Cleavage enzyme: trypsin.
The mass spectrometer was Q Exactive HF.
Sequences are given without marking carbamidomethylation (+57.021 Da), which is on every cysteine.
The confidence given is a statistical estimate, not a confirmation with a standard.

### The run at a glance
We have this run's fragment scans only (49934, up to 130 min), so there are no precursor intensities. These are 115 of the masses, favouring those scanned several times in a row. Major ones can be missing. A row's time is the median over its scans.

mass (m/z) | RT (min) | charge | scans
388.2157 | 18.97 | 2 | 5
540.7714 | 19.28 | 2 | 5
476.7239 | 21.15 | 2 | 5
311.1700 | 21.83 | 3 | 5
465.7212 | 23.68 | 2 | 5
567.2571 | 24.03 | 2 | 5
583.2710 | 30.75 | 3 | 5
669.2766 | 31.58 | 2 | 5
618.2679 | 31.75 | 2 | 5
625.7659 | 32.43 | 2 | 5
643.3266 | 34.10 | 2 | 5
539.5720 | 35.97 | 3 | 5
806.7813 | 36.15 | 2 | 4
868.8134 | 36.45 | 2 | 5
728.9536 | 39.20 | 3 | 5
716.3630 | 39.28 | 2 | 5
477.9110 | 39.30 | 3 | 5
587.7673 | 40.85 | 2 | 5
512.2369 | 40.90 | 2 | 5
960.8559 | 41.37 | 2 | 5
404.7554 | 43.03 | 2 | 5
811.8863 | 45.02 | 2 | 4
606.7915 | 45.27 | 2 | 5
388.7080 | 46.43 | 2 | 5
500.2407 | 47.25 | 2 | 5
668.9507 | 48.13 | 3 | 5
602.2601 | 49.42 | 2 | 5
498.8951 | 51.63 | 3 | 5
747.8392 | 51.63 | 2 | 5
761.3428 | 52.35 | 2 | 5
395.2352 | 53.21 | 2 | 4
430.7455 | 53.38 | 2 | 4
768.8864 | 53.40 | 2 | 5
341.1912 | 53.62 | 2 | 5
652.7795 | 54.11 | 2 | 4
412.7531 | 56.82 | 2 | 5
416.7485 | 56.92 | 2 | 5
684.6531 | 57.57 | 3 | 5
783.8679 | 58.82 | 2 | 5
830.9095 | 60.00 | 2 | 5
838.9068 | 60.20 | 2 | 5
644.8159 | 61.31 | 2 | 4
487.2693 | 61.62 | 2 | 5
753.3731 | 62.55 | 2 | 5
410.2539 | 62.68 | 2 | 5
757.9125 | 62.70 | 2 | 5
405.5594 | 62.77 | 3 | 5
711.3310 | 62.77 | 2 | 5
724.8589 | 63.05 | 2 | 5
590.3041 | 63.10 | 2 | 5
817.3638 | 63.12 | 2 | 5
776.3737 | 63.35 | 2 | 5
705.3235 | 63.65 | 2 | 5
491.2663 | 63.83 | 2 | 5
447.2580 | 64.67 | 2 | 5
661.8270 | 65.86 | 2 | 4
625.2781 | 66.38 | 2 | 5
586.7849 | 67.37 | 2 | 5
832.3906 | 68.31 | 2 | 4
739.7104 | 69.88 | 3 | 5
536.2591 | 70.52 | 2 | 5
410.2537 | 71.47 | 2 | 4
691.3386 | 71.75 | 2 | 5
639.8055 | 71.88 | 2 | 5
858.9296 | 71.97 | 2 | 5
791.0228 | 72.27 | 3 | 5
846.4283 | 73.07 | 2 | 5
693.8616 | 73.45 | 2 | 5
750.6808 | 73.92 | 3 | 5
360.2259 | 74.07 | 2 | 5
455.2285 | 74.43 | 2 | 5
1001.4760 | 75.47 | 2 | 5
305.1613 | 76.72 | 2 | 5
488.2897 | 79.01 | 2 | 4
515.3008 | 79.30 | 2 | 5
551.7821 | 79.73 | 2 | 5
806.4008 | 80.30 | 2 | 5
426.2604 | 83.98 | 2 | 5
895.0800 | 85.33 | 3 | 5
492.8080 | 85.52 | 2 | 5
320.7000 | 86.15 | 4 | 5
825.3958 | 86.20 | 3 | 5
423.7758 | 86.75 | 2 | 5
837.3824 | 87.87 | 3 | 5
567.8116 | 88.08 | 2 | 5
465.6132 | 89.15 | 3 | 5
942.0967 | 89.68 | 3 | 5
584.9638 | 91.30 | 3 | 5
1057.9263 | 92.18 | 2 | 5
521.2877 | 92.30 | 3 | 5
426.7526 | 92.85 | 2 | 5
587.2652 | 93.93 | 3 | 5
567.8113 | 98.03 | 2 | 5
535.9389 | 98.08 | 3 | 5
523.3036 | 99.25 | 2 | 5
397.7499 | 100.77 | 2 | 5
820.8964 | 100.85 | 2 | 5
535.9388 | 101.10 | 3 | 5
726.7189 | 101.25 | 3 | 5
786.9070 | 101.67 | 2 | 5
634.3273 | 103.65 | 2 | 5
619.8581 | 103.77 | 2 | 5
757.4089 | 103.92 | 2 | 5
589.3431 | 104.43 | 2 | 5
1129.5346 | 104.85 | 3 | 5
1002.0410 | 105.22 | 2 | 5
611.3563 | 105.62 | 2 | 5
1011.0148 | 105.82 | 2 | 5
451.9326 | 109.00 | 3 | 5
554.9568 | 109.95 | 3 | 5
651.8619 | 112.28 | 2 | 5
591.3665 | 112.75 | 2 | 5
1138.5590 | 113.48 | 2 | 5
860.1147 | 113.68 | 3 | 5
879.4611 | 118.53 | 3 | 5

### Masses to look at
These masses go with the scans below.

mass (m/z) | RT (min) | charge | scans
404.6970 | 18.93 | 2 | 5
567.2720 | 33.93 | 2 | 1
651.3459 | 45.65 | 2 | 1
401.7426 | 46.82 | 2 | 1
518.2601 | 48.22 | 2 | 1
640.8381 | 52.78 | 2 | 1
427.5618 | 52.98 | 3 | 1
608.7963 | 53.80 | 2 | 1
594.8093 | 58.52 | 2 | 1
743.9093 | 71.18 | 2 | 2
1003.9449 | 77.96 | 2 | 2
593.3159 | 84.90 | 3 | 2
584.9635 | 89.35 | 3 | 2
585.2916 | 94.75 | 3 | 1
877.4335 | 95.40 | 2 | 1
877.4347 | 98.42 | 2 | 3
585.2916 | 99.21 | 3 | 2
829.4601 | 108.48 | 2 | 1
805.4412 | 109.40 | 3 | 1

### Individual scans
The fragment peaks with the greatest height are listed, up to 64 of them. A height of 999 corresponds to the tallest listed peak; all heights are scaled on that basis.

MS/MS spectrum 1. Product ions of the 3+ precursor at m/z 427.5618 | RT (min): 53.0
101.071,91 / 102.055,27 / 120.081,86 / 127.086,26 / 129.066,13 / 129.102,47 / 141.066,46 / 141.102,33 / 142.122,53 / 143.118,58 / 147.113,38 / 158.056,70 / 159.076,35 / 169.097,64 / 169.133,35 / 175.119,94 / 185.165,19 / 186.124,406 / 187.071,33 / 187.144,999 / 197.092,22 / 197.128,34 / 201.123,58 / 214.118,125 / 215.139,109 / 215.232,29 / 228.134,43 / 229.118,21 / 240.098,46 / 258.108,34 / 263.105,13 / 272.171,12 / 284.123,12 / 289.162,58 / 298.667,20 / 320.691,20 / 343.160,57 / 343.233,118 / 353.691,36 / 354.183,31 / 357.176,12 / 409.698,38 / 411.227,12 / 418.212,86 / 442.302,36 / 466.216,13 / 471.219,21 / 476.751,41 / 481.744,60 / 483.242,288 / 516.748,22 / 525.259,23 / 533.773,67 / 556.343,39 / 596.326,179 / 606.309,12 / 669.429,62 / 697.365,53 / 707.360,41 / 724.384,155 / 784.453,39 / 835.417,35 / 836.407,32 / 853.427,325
Peak annotations: 187.14 a2; 186.12 int. NV-CO; 853.43 y7; 483.24 y4; 596.33 y5; 724.38 y6; 214.12 int. NV; 215.14 b2; 175.12 y1; 101.07 imm Q; 418.21 y7-H2O++; 533.77 y9++; 201.12 int. VE-CO; 289.16 y2; 343.16 int. NVE; 240.10 int. EQ-H2O; 228.13 int. IN; 476.75 y8++; 707.36 y6-NH3; 835.42 y7-H2O; 258.11 int. EQ; 197.13 b2-H2O; 836.41 y7-NH3; 354.18 y6-NH3++; 102.06 imm E; 525.26 y9-NH3++; 471.22 int. NVEQ; 229.12 int. VE; 298.67 y5++; 466.22 y4-NH3; 411.23 b4-NH3; 357.18 int. VEQ
Rank 1: TINVEQLGHNR, confident
Further peaks fit a co-eluting peptide: ADLNVPVK, charge 2, m/z 428.25; its peaks: 147.11 y1; 187.07 b2; 343.23 y3; 442.30 y4; 556.34 y5; 669.43 y6; 784.45 y7

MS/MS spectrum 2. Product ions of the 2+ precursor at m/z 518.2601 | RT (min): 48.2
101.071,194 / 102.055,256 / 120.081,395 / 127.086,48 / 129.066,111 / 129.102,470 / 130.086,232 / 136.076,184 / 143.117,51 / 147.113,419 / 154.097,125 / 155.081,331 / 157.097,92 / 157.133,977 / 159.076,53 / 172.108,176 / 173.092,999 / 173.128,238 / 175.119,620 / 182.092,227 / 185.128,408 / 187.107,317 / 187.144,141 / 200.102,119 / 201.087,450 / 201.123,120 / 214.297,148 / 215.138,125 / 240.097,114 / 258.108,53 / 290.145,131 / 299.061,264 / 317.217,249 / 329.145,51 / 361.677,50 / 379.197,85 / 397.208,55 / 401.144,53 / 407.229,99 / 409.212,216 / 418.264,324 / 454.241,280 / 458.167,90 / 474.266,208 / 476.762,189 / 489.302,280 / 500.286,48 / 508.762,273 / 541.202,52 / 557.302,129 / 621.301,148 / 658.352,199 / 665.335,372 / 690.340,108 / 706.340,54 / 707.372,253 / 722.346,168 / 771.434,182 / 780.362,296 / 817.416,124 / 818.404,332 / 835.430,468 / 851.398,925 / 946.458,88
Peak annotations: 173.09 a2; 175.12 y1; 835.43 y7; 201.09 b2; 818.40 y7-NH3; 102.06 imm E; 409.21 y7-H2O++; 474.27 y4; 658.35 y6-CH4SO; 771.43 y7-CH4SO; 722.35 y6; 621.30 y5; 290.15 y2; 557.30 y5-CH4SO; 817.42 y7-H2O; 946.46 y8-H2O; 397.21 b4-H2O; 361.68 y6++
Rank 1: AELTM[+15.9949]AIDR, fairly confident

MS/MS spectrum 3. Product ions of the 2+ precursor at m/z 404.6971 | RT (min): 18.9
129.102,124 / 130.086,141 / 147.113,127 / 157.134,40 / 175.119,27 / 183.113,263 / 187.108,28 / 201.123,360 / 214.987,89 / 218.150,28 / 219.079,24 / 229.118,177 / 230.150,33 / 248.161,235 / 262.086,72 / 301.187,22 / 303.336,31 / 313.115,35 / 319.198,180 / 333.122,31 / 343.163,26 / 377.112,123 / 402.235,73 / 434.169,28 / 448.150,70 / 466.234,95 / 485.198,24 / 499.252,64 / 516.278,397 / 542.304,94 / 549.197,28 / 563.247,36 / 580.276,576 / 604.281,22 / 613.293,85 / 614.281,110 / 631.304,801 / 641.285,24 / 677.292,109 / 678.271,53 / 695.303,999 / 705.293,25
Peak annotations: 695.30 y6; 631.30 y6-CH4SO; 580.28 y5; 516.28 y5-CH4SO; 201.12 a2; 248.16 y2; 319.20 y3; 229.12 b2; 130.09 y1-NH3; 147.11 y1; 129.10 y1-H2O; 377.11 int. DNM[+15.9949]; 677.29 y6-H2O; 466.23 y4; 402.24 y4-CH4SO; 262.09 int. NM[+15.9949]; 448.15 int. DNM[+15.9949]A; 678.27 y6-NH3; 563.25 y5-NH3; 230.15 y2-H2O; 333.12 int. NM[+15.9949]A; 434.17 int. NM[+15.9949]AT; 343.16 b3; 219.08 int. M[+15.9949]A; 301.19 y3-H2O
Rank 1: LDNM[+15.9949]ATK, confident

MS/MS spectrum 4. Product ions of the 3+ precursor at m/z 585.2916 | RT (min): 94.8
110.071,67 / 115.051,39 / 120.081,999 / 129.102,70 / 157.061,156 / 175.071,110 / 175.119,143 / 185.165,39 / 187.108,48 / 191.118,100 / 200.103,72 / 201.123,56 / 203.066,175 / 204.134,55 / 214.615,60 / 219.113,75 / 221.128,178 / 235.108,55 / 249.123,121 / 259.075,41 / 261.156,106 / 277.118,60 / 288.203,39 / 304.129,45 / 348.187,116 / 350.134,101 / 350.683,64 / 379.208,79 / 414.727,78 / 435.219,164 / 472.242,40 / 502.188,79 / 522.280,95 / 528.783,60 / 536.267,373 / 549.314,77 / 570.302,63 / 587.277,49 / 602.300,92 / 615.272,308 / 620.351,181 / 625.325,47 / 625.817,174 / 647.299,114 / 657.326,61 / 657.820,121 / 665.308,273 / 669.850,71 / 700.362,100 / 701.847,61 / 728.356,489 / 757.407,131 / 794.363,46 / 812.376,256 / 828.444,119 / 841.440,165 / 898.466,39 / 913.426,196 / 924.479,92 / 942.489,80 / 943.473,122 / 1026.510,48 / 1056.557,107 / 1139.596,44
Peak annotations: 120.08 imm F; 728.36 b6; 536.27 y6; 615.27 b5; 665.31 y7; 812.38 y8; 913.43 y9; 221.13 int. TF-CO; 203.07 a2; 841.44 b7; 435.22 y5; 157.06 int. SS-H2O; 249.12 int. TF; 348.19 y4; 647.30 y7-H2O; 175.07 int. SS; 261.16 y3; 700.36 a6; 924.48 b8-H2O; 942.49 b8; 502.19 b4; 129.10 y1-H2O; 570.30 y11++; 277.12 int. FE; 204.13 y2; 587.28 a5; 1026.51 y10; 187.11 y2-NH3; 794.36 y8-H2O; 1139.60 y11; 115.05 int. GG
Rank 1: N[+0.9840]DRDLILTFETSSGGK, fairly confident

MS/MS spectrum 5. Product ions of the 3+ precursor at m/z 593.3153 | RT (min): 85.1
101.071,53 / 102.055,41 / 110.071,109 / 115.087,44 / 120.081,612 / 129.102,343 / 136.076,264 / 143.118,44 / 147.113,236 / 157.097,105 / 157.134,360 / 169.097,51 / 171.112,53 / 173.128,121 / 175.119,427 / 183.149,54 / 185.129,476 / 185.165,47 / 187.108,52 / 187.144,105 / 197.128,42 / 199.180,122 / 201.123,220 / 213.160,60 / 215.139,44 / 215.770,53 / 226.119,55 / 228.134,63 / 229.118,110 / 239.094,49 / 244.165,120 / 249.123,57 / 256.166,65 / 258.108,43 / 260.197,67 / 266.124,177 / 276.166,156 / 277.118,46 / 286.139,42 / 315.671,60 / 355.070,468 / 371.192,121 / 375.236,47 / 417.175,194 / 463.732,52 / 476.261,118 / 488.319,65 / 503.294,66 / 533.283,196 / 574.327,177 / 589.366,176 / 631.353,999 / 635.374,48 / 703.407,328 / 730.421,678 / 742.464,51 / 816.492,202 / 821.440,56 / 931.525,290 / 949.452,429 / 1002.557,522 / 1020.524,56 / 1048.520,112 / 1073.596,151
Peak annotations: 631.35 y6; 730.42 y7; 120.08 imm F; 949.45 b9; 175.12 y1; 129.10 int. GV-CO; 201.12 int. VT; 533.28 b5; 417.18 int. GPFD; 266.12 b2; 574.33 y5; 276.17 y2; 371.19 int. DGVV; 173.13 int. VT-CO; 476.26 b4; 1048.52 b10; 110.07 imm H; 157.10 int. GV; 503.29 y4; 256.17 int. GVV; 228.13 int. QV; 315.67 b6++; 1020.52 a10; 226.12 int. QP; 101.07 imm Q; 171.11 int. IG; 375.24 y3; 143.12 int. IG-CO
Rank 1: HQPIGPFDGVVGAQVTR, confident

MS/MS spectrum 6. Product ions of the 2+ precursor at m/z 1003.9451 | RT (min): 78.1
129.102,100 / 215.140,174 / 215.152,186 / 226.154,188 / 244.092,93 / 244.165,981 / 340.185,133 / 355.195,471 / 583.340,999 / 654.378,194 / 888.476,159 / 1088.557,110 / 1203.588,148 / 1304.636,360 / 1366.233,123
Peak annotations: 583.34 y5; 244.17 y2; 355.20 y3-H2O; 1304.64 y12; 654.38 y6; 226.15 y2-H2O; 888.48 y8; 1203.59 y11; 340.19 int. PLE; 1088.56 y10; 129.10 y1-H2O; 244.09 b3
Rank 1: GDASDEQTDAESFAPLEPK, fairly confident

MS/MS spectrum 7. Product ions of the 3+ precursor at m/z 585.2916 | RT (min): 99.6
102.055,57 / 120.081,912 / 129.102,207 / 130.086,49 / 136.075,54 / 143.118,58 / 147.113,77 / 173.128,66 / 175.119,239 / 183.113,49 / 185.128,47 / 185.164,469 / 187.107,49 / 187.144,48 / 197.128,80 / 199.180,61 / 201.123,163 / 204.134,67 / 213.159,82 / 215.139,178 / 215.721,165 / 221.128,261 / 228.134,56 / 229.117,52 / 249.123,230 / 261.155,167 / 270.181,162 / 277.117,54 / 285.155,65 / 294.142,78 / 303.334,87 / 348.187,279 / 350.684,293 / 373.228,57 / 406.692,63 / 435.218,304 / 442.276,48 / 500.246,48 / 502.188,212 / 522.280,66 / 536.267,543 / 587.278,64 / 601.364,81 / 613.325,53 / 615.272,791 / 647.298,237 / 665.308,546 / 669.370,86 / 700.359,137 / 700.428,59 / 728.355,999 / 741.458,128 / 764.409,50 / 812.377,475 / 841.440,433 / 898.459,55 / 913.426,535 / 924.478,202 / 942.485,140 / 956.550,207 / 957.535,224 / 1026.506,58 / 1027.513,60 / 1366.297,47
Same precursor as scan 4, but 5 min later. Shared peaks include that scan's y3, y4, y5, y6, y7, y8, y9 and y10.
Peak annotations: 728.36 b6; 120.08 imm F; 615.27 b5; 665.31 y7; 536.27 y6; 913.43 y9; 812.38 y8; 841.44 b7; 435.22 y5; 348.19 y4; 221.13 int. TF-CO; 647.30 y7-H2O; 249.12 int. TF; 502.19 b4; 129.10 y1-H2O; 924.48 b8-H2O; 215.14 int. LT; 261.16 y3; 201.12 int. DL-CO; 942.49 b8; 700.36 a6; 197.13 int. LT-H2O; 147.11 y1; 204.13 y2; 587.28 a5; 406.69 y8++; 1027.51 y10 iso1; 1026.51 y10; 102.06 imm E; 277.12 int. FE; 229.12 int. DL; 130.09 y1-NH3; 187.11 y2-NH3; 500.25 int. DRDL; 187.14 int. LT-CO
Rank 1: N[+0.9840]DRDLILTFETSSGGK, fairly confident

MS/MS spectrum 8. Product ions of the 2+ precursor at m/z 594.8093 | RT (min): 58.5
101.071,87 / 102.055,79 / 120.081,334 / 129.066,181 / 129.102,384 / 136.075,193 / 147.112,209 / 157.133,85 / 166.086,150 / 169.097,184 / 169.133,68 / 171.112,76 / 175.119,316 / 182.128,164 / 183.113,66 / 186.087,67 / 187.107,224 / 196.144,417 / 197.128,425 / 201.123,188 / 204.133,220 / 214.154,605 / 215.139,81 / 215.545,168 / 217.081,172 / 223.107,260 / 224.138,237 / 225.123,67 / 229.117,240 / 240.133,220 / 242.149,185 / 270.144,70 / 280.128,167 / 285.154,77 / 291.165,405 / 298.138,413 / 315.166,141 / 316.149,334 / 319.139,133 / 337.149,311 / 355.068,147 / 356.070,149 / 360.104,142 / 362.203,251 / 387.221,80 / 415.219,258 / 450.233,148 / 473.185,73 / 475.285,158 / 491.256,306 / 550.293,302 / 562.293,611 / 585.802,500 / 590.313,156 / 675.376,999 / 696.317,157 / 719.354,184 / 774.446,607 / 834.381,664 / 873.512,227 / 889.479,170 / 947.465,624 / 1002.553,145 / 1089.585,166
Peak annotations: 834.38 y8; 947.47 y9; 214.15 a2; 585.80 p-H2O++; 291.17 y3; 129.10 y1-H2O; 362.20 y4; 224.14 b2-H2O; 187.11 y2-NH3; 204.13 y2; 147.11 y1; 242.15 b2; 719.35 y7; 475.29 y5; 696.32 b6-H2O; 590.31 y6; 360.10 int. DED; 101.07 a1; 102.06 imm E; 473.19 int. IDED; 225.12 b2-NH3
Rank 1: QIIDEDLASGK, confident
Further peaks fit a co-eluting peptide: VSEVVLAASGTR, charge 2, m/z 594.83; its peaks: 175.12 y1; 316.15 b3; 415.22 b4; 491.26 y5; 562.29 y6; 675.38 y7; 774.45 y8; 873.51 y9; 1002.55 y10; 1089.59 y11

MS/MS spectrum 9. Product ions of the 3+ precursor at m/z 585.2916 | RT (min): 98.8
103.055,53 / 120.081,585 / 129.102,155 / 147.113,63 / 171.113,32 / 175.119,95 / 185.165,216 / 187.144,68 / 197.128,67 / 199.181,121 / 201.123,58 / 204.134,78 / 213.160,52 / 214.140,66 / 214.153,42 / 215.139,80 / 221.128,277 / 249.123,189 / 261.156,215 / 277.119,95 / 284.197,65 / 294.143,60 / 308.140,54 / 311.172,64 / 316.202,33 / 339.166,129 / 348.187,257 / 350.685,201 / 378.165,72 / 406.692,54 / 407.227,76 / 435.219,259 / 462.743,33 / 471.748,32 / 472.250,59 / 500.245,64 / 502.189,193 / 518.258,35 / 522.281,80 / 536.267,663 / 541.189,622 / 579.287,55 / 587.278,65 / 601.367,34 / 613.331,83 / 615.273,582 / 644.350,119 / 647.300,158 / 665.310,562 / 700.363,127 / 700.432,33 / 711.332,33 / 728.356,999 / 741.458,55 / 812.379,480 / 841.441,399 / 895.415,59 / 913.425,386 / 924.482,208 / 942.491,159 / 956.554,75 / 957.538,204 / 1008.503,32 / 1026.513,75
The same precursor as scan 4, but 4 min later. Shared peaks include that scan's y3, y4, y5, y6, y7, y8, y9 and y10.
Peak annotations: 728.36 b6; 536.27 y6; 120.08 imm F; 615.27 b5; 665.31 y7; 812.38 y8; 841.44 b7; 913.43 y9; 221.13 int. TF-CO; 435.22 y5; 348.19 y4; 261.16 y3; 924.48 b8-H2O; 502.19 b4; 249.12 int. TF; 942.49 b8; 647.30 y7-H2O; 129.10 y1-H2O; 700.36 a6; 277.12 int. FE; 215.14 int. LT; 204.13 y2; 1026.51 y10; 378.17 int. TFE; 187.14 int. LT-CO; 197.13 int. LT-H2O; 587.28 a5; 500.25 int. DRDL; 147.11 y1; 895.42 y9-H2O; 579.29 p-H2O+++; 308.14 b5++; 406.69 y8++; 518.26 y6-H2O; 711.33 b6-NH3; 462.74 b8-H2O++; 471.75 b8++; 1008.50 y10-H2O
Rank 1: N[+0.9840]DRDLILTFETSSGGK, fairly confident

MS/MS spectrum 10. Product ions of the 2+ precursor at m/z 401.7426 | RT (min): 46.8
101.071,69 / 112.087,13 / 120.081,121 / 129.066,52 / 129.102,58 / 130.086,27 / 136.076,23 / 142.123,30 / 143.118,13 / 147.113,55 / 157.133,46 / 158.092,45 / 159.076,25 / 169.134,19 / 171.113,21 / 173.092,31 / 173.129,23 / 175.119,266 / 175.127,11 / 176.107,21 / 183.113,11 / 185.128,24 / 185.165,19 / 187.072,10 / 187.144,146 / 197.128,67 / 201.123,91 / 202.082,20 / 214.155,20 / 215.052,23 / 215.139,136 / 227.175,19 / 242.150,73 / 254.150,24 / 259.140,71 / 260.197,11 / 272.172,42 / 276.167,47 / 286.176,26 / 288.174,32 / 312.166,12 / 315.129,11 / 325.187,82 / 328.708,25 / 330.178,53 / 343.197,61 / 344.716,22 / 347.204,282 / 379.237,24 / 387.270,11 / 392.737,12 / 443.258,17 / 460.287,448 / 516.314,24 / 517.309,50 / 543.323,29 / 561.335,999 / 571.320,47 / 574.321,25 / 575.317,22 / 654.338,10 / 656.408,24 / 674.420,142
Peak annotations: 561.34 y5; 460.29 y4; 347.20 y3; 175.12 y1; 187.14 int. IT-CO; 674.42 y6; 215.14 int. IT; 325.19 b4-H2O; 242.15 b3; 259.14 y2-NH3; 101.07 a2; 197.13 int. IT-H2O; 343.20 b4; 330.18 y3-NH3; 129.07 b2; 276.17 y2; 157.13 int. AI-CO; 158.09 y1-NH3; 173.09 int. AT; 543.32 y5-H2O; 286.18 int. AIT; 328.71 y6-H2O++; 185.13 int. AI; 656.41 y6-H2O; 214.16 a3; 443.26 y4-NH3; 112.09 imm R-NH3; 392.74 p-H2O++
Rank 1: GAITIATR, fairly confident

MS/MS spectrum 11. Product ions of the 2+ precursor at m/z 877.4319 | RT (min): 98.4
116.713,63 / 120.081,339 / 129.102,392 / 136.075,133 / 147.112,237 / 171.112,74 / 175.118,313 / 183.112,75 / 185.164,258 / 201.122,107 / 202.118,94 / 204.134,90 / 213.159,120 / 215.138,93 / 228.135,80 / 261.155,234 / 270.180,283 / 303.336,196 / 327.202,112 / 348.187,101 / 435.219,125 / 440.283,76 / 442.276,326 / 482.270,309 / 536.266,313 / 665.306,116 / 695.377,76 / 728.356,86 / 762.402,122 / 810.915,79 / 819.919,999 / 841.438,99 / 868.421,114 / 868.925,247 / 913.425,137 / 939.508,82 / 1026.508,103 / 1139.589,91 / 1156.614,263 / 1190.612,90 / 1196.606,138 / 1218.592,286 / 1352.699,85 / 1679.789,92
Same neutral mass as scan 4, at another charge, but 4 min later. The peaks in common include scan 4's y3, y4, y5, y6, y7, y9, y10 and y11.
Peak annotations: 819.92 y15++; 129.10 y1-H2O; 120.08 imm F; 536.27 y6; 1218.59 b10; 868.93 p-NH3++; 147.11 y1; 261.16 y3; 913.43 y9; 435.22 y5; 762.40 y14++; 665.31 y7; 868.42 p-H2O++; 1026.51 y10; 348.19 y4; 841.44 b7; 215.14 int. LT; 1139.59 y11; 204.13 y2; 728.36 b6; 810.92 y15-H2O++
Rank 1: N[+0.9840]DRDLILTFETSSGGK, confident

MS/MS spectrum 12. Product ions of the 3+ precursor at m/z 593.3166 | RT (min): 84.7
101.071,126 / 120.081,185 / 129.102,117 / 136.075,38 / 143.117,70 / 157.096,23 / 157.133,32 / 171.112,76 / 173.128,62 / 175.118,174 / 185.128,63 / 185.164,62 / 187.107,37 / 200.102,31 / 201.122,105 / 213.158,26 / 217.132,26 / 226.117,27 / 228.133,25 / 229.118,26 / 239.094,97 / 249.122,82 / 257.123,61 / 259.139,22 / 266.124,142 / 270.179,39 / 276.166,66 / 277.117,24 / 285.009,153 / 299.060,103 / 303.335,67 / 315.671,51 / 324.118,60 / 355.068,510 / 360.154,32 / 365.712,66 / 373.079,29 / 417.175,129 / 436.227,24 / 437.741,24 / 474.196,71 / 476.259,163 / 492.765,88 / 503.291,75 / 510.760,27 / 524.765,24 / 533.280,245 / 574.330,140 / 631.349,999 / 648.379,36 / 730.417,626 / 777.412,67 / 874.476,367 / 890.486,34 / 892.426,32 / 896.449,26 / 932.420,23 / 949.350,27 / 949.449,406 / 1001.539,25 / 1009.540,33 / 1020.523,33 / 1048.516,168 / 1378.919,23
Same precursor as scan 5 and at about the same time. Recurring here: scan 5's b9, b10, y1, y2, y4, y5, y6 and y7.
Peak annotations: 631.35 y6; 730.42 y7; 949.45 b9; 533.28 b5; 120.08 imm F; 175.12 y1; 1048.52 b10; 476.26 b4; 266.12 b2; 574.33 y5; 417.18 int. GPFD; 101.07 imm Q; 129.10 int. GV-CO; 201.12 int. VT; 171.11 int. IG; 503.29 y4; 143.12 int. IG-CO; 276.17 y2; 365.71 y7++; 173.13 int. VT-CO; 257.12 int. GAQ; 315.67 b6++; 1020.52 a10; 892.43 b8; 360.15 int. PFD; 200.10 int. AQ; 226.12 int. QP; 228.13 int. QV; 1001.54 y10; 524.77 b10++; 157.10 int. GV; 932.42 b9-NH3; 259.14 y2-NH3
Rank 1: HQPIGPFDGVVGAQVTR, confident

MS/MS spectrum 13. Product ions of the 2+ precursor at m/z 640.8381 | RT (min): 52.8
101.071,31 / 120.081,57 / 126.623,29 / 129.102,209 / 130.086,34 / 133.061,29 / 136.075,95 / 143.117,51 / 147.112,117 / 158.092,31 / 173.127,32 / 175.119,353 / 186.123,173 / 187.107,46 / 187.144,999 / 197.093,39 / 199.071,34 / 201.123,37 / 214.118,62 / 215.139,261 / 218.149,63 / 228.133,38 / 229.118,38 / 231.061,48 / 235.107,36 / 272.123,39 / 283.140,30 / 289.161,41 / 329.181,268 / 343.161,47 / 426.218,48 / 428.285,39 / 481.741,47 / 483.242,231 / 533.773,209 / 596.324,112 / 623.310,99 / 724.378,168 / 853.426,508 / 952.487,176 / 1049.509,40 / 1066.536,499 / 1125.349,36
The same neutral mass as scan 1, in a different charge state and at about the same time. Recurring here: that scan's b2, y1, y2, y4, y5, y6, y7 and y9++.
Peak annotations: 187.14 a2; 853.43 y7; 1066.54 y9; 175.12 y1; 329.18 b3; 215.14 b2; 483.24 y4; 533.77 y9++; 952.49 y8; 186.12 int. NV-CO; 724.38 y6; 596.32 y5; 214.12 int. NV; 426.22 y3; 343.16 int. NVE; 289.16 y2; 1049.51 y9-NH3; 229.12 int. VE; 228.13 int. IN; 201.12 int. VE-CO; 101.07 imm Q; 158.09 y1-NH3
Rank 1: TINVEQLGHNR, confident

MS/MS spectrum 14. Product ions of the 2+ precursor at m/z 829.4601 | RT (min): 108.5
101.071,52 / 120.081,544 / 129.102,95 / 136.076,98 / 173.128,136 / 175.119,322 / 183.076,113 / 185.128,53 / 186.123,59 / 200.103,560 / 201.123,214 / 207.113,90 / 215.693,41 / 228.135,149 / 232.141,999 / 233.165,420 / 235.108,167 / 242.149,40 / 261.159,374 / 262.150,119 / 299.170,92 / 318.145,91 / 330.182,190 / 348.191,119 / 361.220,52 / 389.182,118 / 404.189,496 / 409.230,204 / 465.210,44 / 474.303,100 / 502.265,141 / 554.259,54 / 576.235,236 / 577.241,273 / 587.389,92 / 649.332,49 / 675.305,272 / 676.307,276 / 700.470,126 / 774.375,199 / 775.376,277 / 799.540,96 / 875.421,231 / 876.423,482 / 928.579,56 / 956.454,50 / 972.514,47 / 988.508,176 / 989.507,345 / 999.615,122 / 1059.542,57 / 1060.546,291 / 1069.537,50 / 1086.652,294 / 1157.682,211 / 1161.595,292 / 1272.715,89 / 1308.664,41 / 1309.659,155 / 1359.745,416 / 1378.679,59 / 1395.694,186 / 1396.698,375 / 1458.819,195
Peak annotations: 200.10 b2; 1359.75 y13; 175.12 y1; 1086.65 y10; 1157.68 y11; 1458.82 y14; 700.47 y6; 999.62 y9; 262.15 y2; 183.08 b2-NH3; 474.30 y4; 799.54 y7; 299.17 b3; 587.39 y5; 1272.72 y12; 928.58 y8; 554.26 b6-H2O; 361.22 y3; 101.07 imm Q
Rank 1: AQVSDASAEVLLLVSR, confident

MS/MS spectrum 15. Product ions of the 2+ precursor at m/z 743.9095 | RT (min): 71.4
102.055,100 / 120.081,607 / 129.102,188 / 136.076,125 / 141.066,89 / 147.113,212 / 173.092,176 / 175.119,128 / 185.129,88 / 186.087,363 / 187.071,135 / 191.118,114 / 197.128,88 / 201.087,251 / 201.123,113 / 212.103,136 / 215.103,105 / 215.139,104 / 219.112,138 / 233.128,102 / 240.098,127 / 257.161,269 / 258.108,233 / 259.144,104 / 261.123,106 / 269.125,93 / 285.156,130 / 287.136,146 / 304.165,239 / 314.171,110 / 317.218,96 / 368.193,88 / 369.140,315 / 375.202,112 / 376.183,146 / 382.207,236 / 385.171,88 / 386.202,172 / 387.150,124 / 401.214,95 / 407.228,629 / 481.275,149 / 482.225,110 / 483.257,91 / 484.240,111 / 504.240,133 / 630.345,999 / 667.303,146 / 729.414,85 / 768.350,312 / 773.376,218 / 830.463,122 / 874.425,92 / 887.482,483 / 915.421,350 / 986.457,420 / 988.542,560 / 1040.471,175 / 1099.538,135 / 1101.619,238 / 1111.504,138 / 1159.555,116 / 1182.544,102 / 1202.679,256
Peak annotations: 630.35 y6; 887.48 y9; 186.09 b3; 257.16 a4; 1101.62 y11; 147.11 y1; 129.10 y1-H2O; 386.20 b5; 481.28 b6-H2O; 285.16 b4; 830.46 y8; 484.24 int. PSEAV; 102.06 imm E; 317.22 y3; 385.17 int. PSEA; 368.19 b5-H2O; 729.41 y7
Rank 1: GGAVTLTGTVPSEAVK, confident
Further peaks fit a co-eluting peptide: EGAELAFTYQNDK, charge 2, m/z 743.35; its peaks: 187.07 b2; 258.11 b3; 376.18 y3; 387.15 b4; 504.24 y4; 667.30 y5; 768.35 y6; 915.42 y7; 986.46 y8; 1099.54 y9

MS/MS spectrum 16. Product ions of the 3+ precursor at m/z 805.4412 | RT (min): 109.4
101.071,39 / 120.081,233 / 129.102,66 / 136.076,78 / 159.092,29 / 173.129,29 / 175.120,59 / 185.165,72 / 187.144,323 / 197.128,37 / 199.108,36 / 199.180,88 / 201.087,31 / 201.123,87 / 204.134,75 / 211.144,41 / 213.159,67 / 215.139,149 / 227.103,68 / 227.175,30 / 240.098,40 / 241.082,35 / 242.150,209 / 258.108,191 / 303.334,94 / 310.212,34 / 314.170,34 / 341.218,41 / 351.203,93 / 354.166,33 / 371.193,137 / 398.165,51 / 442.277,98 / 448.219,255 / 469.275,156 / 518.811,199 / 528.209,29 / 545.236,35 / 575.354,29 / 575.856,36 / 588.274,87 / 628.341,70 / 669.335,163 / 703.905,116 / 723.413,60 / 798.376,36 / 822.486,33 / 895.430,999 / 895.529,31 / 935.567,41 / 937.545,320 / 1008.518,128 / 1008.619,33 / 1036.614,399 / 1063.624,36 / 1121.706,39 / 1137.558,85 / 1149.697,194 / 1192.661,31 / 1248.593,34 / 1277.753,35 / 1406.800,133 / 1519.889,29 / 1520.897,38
Peak annotations: 895.43 y8; 1036.61 b9; 187.14 a2; 937.55 b8; 448.22 y8++; 120.08 imm F; 242.15 int. LQ; 518.81 b9++; 1149.70 b10; 258.11 int. EQ; 669.34 y6; 469.28 b8++; 215.14 b2; 371.19 int. IEQ; 1406.80 b12; 1008.52 y9; 703.91 b12++; 351.20 y3; 1137.56 y10; 204.13 y2; 185.17 int. LV-CO; 628.34 b5; 227.10 int. PE; 213.16 int. LV; 129.10 y1-H2O; 398.17 int. PEGN; 211.14 int. PL; 341.22 int. VLQ; 240.10 int. EQ-H2O; 1121.71 a10; 101.07 imm Q; 1520.90 b13 iso1; 197.13 b2-H2O; 575.86 b10++ iso1; 798.38 y7; 199.11 int. PE-CO; 545.24 int. PEGNF; 1277.75 b11; 310.21 int. PLV; 1248.59 y11-NH3; 1008.62 a9; 1519.89 b13; 575.35 b10++
Rank 1: TIEQRPLVVLQEIPEGNFFGK, confident

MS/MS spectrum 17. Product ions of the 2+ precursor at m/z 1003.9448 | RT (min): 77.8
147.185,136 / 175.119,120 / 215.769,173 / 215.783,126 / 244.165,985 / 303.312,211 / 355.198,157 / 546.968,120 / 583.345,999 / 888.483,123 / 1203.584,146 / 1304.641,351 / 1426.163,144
The same precursor as scan 6 and at about the same time. Recurring here: that scan's y2, y5, y8, y11 and y12.
Peak annotations: 583.35 y5; 244.17 y2; 1304.64 y12; 355.20 y3-H2O; 1203.58 y11; 888.48 y8
Rank 1: GDASDEQTDAESFAPLEPK, fairly confident

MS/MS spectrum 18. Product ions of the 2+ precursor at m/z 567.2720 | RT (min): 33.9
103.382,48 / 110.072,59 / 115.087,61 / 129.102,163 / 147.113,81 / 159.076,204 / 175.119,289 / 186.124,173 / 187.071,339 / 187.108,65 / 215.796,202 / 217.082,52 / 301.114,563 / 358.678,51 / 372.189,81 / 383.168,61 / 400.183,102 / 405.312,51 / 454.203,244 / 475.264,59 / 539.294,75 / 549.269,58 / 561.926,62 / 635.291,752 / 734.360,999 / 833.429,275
Peak annotations: 734.36 y6; 635.29 y5; 301.11 b3; 187.07 b2; 175.12 y1; 833.43 y7; 159.08 a2; 400.18 b4; 372.19 a4; 475.26 y4; 358.68 y6-H2O++
Rank 1: DANVVCTAQR, confident

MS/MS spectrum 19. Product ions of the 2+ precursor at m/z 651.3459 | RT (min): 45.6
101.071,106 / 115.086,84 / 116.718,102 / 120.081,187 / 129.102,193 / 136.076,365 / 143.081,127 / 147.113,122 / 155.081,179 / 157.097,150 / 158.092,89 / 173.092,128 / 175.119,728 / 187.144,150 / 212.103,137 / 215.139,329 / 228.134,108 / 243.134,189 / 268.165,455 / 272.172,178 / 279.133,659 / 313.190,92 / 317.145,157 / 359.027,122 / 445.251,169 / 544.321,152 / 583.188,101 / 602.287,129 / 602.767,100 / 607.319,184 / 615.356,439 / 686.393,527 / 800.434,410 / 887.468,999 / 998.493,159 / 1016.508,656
Peak annotations: 887.47 y9; 175.12 y1; 1016.51 y10; 686.39 y7; 268.17 b3-H2O; 615.36 y6; 800.43 y8; 215.14 int. TL; 243.13 int. LE; 155.08 b2-H2O; 445.25 y4; 998.49 y10-H2O; 544.32 y5; 187.14 int. TL-CO; 173.09 b2; 143.08 int. AA; 228.13 int. VQ; 101.07 imm Q; 158.09 y1-NH3; 115.09 int. AA-CO
Rank 1: ATLESNAAVQAAR, confident

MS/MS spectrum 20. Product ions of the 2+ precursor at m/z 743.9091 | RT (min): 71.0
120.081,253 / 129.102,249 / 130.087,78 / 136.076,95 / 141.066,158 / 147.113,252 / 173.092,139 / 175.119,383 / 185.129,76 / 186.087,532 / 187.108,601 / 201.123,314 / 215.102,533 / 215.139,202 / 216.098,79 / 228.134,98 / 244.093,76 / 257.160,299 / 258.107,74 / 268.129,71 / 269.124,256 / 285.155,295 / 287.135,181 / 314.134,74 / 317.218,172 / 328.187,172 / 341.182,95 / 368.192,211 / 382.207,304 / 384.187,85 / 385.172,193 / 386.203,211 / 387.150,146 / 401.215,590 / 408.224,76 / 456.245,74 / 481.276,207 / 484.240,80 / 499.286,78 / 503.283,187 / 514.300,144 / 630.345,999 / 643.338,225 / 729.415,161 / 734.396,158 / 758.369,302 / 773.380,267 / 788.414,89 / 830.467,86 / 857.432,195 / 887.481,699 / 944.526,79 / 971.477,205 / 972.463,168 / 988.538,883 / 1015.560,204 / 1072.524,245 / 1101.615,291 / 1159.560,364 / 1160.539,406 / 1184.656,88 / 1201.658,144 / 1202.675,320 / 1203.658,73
The same precursor as scan 15 and at about the same time. Shared peaks include that scan's b5, y1, y3, y6, y7, y8, y9 and y11.
Peak annotations: 630.35 y6; 988.54 y10; 887.48 y9; 186.09 b3; 257.16 a4; 285.16 b4; 1101.62 y11; 147.11 y1; 129.10 y1-H2O; 386.20 b5; 368.19 b5-H2O; 481.28 b6-H2O; 385.17 int. PSEA; 317.22 y3; 729.42 y7; 228.13 int. GAV; 1184.66 y12-H2O; 830.47 y8; 484.24 int. PSEAV; 130.09 y1-NH3; 499.29 b6; 314.13 int. PSE
Rank 1: GGAVTLTGTVPSEAVK, confident

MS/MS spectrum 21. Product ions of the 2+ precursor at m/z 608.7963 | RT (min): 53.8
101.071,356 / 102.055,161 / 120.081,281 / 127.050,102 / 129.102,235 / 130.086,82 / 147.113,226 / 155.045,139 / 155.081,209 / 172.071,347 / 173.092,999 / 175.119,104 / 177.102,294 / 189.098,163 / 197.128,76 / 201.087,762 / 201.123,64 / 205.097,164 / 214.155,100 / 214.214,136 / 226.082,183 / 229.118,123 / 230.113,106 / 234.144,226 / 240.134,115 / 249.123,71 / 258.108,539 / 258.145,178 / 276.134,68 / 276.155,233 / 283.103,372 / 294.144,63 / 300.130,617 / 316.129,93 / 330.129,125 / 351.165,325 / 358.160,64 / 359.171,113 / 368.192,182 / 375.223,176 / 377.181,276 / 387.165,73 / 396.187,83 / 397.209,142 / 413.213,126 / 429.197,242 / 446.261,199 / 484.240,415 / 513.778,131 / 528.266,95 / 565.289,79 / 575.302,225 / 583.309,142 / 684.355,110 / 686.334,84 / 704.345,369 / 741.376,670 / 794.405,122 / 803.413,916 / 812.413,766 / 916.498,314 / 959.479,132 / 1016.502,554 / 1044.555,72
Peak annotations: 173.09 a2; 812.41 y8; 201.09 b2; 741.38 y7; 1016.50 y10; 258.11 b3; 484.24 y4; 177.10 int. GF-CO; 120.08 imm F; 377.18 int. FAGT; 129.10 y1-H2O; 147.11 y1; 234.14 y2; 258.15 int. GTV; 205.10 int. GF; 102.06 imm E; 397.21 y3; 583.31 y5; 959.48 y9; 794.41 y8-H2O; 240.13 int. GTV-H2O; 684.36 y6; 230.11 a3; 130.09 y1-NH3; 387.17 b4-H2O; 276.13 int. GFA; 201.12 int. TV
Rank 1: AEGFAGTVSYSK, confident
Further peaks fit a co-eluting peptide: GNQIVEEAVEK, charge 2, m/z 608.31; its peaks: 172.07 b2; 276.16 y2; 300.13 b3; 375.22 y3; 413.21 b4; 446.26 y4; 575.30 y5; 704.35 y6; 803.41 y7; 916.50 y8; 1044.56 y9

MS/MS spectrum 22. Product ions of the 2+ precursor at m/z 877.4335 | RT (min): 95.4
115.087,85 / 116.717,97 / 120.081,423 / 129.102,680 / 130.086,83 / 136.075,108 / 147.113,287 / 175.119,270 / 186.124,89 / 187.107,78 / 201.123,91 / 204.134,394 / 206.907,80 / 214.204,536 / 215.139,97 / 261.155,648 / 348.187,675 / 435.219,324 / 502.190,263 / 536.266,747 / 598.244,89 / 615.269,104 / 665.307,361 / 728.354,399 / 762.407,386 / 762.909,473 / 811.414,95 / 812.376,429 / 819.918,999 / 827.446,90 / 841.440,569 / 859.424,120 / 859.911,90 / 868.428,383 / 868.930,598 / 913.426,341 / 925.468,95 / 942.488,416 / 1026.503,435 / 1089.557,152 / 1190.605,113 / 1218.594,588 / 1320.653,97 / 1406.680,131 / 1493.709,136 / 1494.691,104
The same neutral mass as scan 4, in a different charge state. Recurring here: that scan's y3, y4, y5, y6, y7, y8, y9 and y10.
Peak annotations: 819.92 y15++; 536.27 y6; 129.10 y1-H2O; 348.19 y4; 261.16 y3; 868.93 p-H2O++ iso1; 1218.59 b10; 841.44 b7; 762.91 y14++ iso1; 1026.50 y10; 812.38 y8; 120.08 imm F; 942.49 b8; 728.35 b6; 204.13 y2; 762.41 y14++; 868.43 p-H2O++; 665.31 y7; 913.43 y9; 435.22 y5; 147.11 y1; 502.19 b4; 1089.56 b9; 1493.71 b13; 1406.68 b12; 1190.61 a10; 615.27 b5; 215.14 int. LT; 925.47 b8-NH3; 186.12 y2-H2O; 598.24 b5-NH3; 130.09 y1-NH3; 187.11 y2-NH3
Rank 1: N[+0.9840]DRDLILTFETSSGGK, confident

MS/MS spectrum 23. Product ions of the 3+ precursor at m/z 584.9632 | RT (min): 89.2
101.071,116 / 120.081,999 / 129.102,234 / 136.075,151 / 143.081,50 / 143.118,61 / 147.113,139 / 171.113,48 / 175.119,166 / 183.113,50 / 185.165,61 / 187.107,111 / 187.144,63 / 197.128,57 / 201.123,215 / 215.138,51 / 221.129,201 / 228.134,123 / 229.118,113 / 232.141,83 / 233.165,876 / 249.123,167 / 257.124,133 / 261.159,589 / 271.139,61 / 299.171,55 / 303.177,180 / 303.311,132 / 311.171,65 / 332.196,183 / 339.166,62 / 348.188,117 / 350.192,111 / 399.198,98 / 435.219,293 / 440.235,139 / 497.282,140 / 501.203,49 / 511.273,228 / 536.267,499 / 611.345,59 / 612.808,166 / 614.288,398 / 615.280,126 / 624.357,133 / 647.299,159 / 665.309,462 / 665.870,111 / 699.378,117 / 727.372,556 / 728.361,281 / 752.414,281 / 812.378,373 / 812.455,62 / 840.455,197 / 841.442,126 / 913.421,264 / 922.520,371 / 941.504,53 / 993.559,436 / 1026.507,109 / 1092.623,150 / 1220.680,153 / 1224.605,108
Compared with scan 11, this peptide measures about 0.98 Da lighter. The peaks in common include that scan's y1, y3, y4, y5, y6, y7, y9 and y10. Moved by the same mass: scan 11's b6 to 727.37, b7 to 840.46.
Peak annotations: 120.08 imm F; 261.16 y3; 727.37 b6; 536.27 y6; 665.31 y7; 614.29 b5; 812.38 y8; 435.22 y5; 913.42 y9; 129.10 y1-H2O; 201.12 int. DL-CO; 221.13 int. TF-CO; 840.46 b7; 249.12 int. TF; 647.30 y7-H2O; 147.11 y1; 699.38 a6; 348.19 y4; 229.12 int. DL; 187.11 y2-NH3; 1026.51 y10; 187.14 int. LT-CO; 197.13 int. LT-H2O; 941.50 b8; 215.14 int. LT; 501.20 b4
Rank 1: NDRDLILTFETSSGGK, confident

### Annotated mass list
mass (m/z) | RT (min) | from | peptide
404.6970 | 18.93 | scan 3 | LDNM[+15.9949]ATK
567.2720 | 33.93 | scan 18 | DANVVCTAQR
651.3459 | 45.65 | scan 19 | ATLESNAAVQAAR
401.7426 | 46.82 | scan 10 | GAITIATR
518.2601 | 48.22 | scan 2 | AELTM[+15.9949]AIDR
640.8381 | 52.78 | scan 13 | TINVEQLGHNR
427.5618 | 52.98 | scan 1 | TINVEQLGHNR
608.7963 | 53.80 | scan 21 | AEGFAGTVSYSK
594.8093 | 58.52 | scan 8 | QIIDEDLASGK
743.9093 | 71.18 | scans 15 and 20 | GGAVTLTGTVPSEAVK
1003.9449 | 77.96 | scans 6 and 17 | GDASDEQTDAESFAPLEPK
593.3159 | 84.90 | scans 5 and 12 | HQPIGPFDGVVGAQVTR
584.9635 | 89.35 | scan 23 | NDRDLILTFETSSGGK
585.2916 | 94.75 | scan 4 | N[+0.9840]DRDLILTFETSSGGK
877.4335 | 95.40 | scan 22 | N[+0.9840]DRDLILTFETSSGGK
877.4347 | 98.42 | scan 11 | N[+0.9840]DRDLILTFETSSGGK
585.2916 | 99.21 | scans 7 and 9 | N[+0.9840]DRDLILTFETSSGGK
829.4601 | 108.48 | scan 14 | AQVSDASAEVLLLVSR
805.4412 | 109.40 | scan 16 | TIEQRPLVVLQEIPEGNFFGK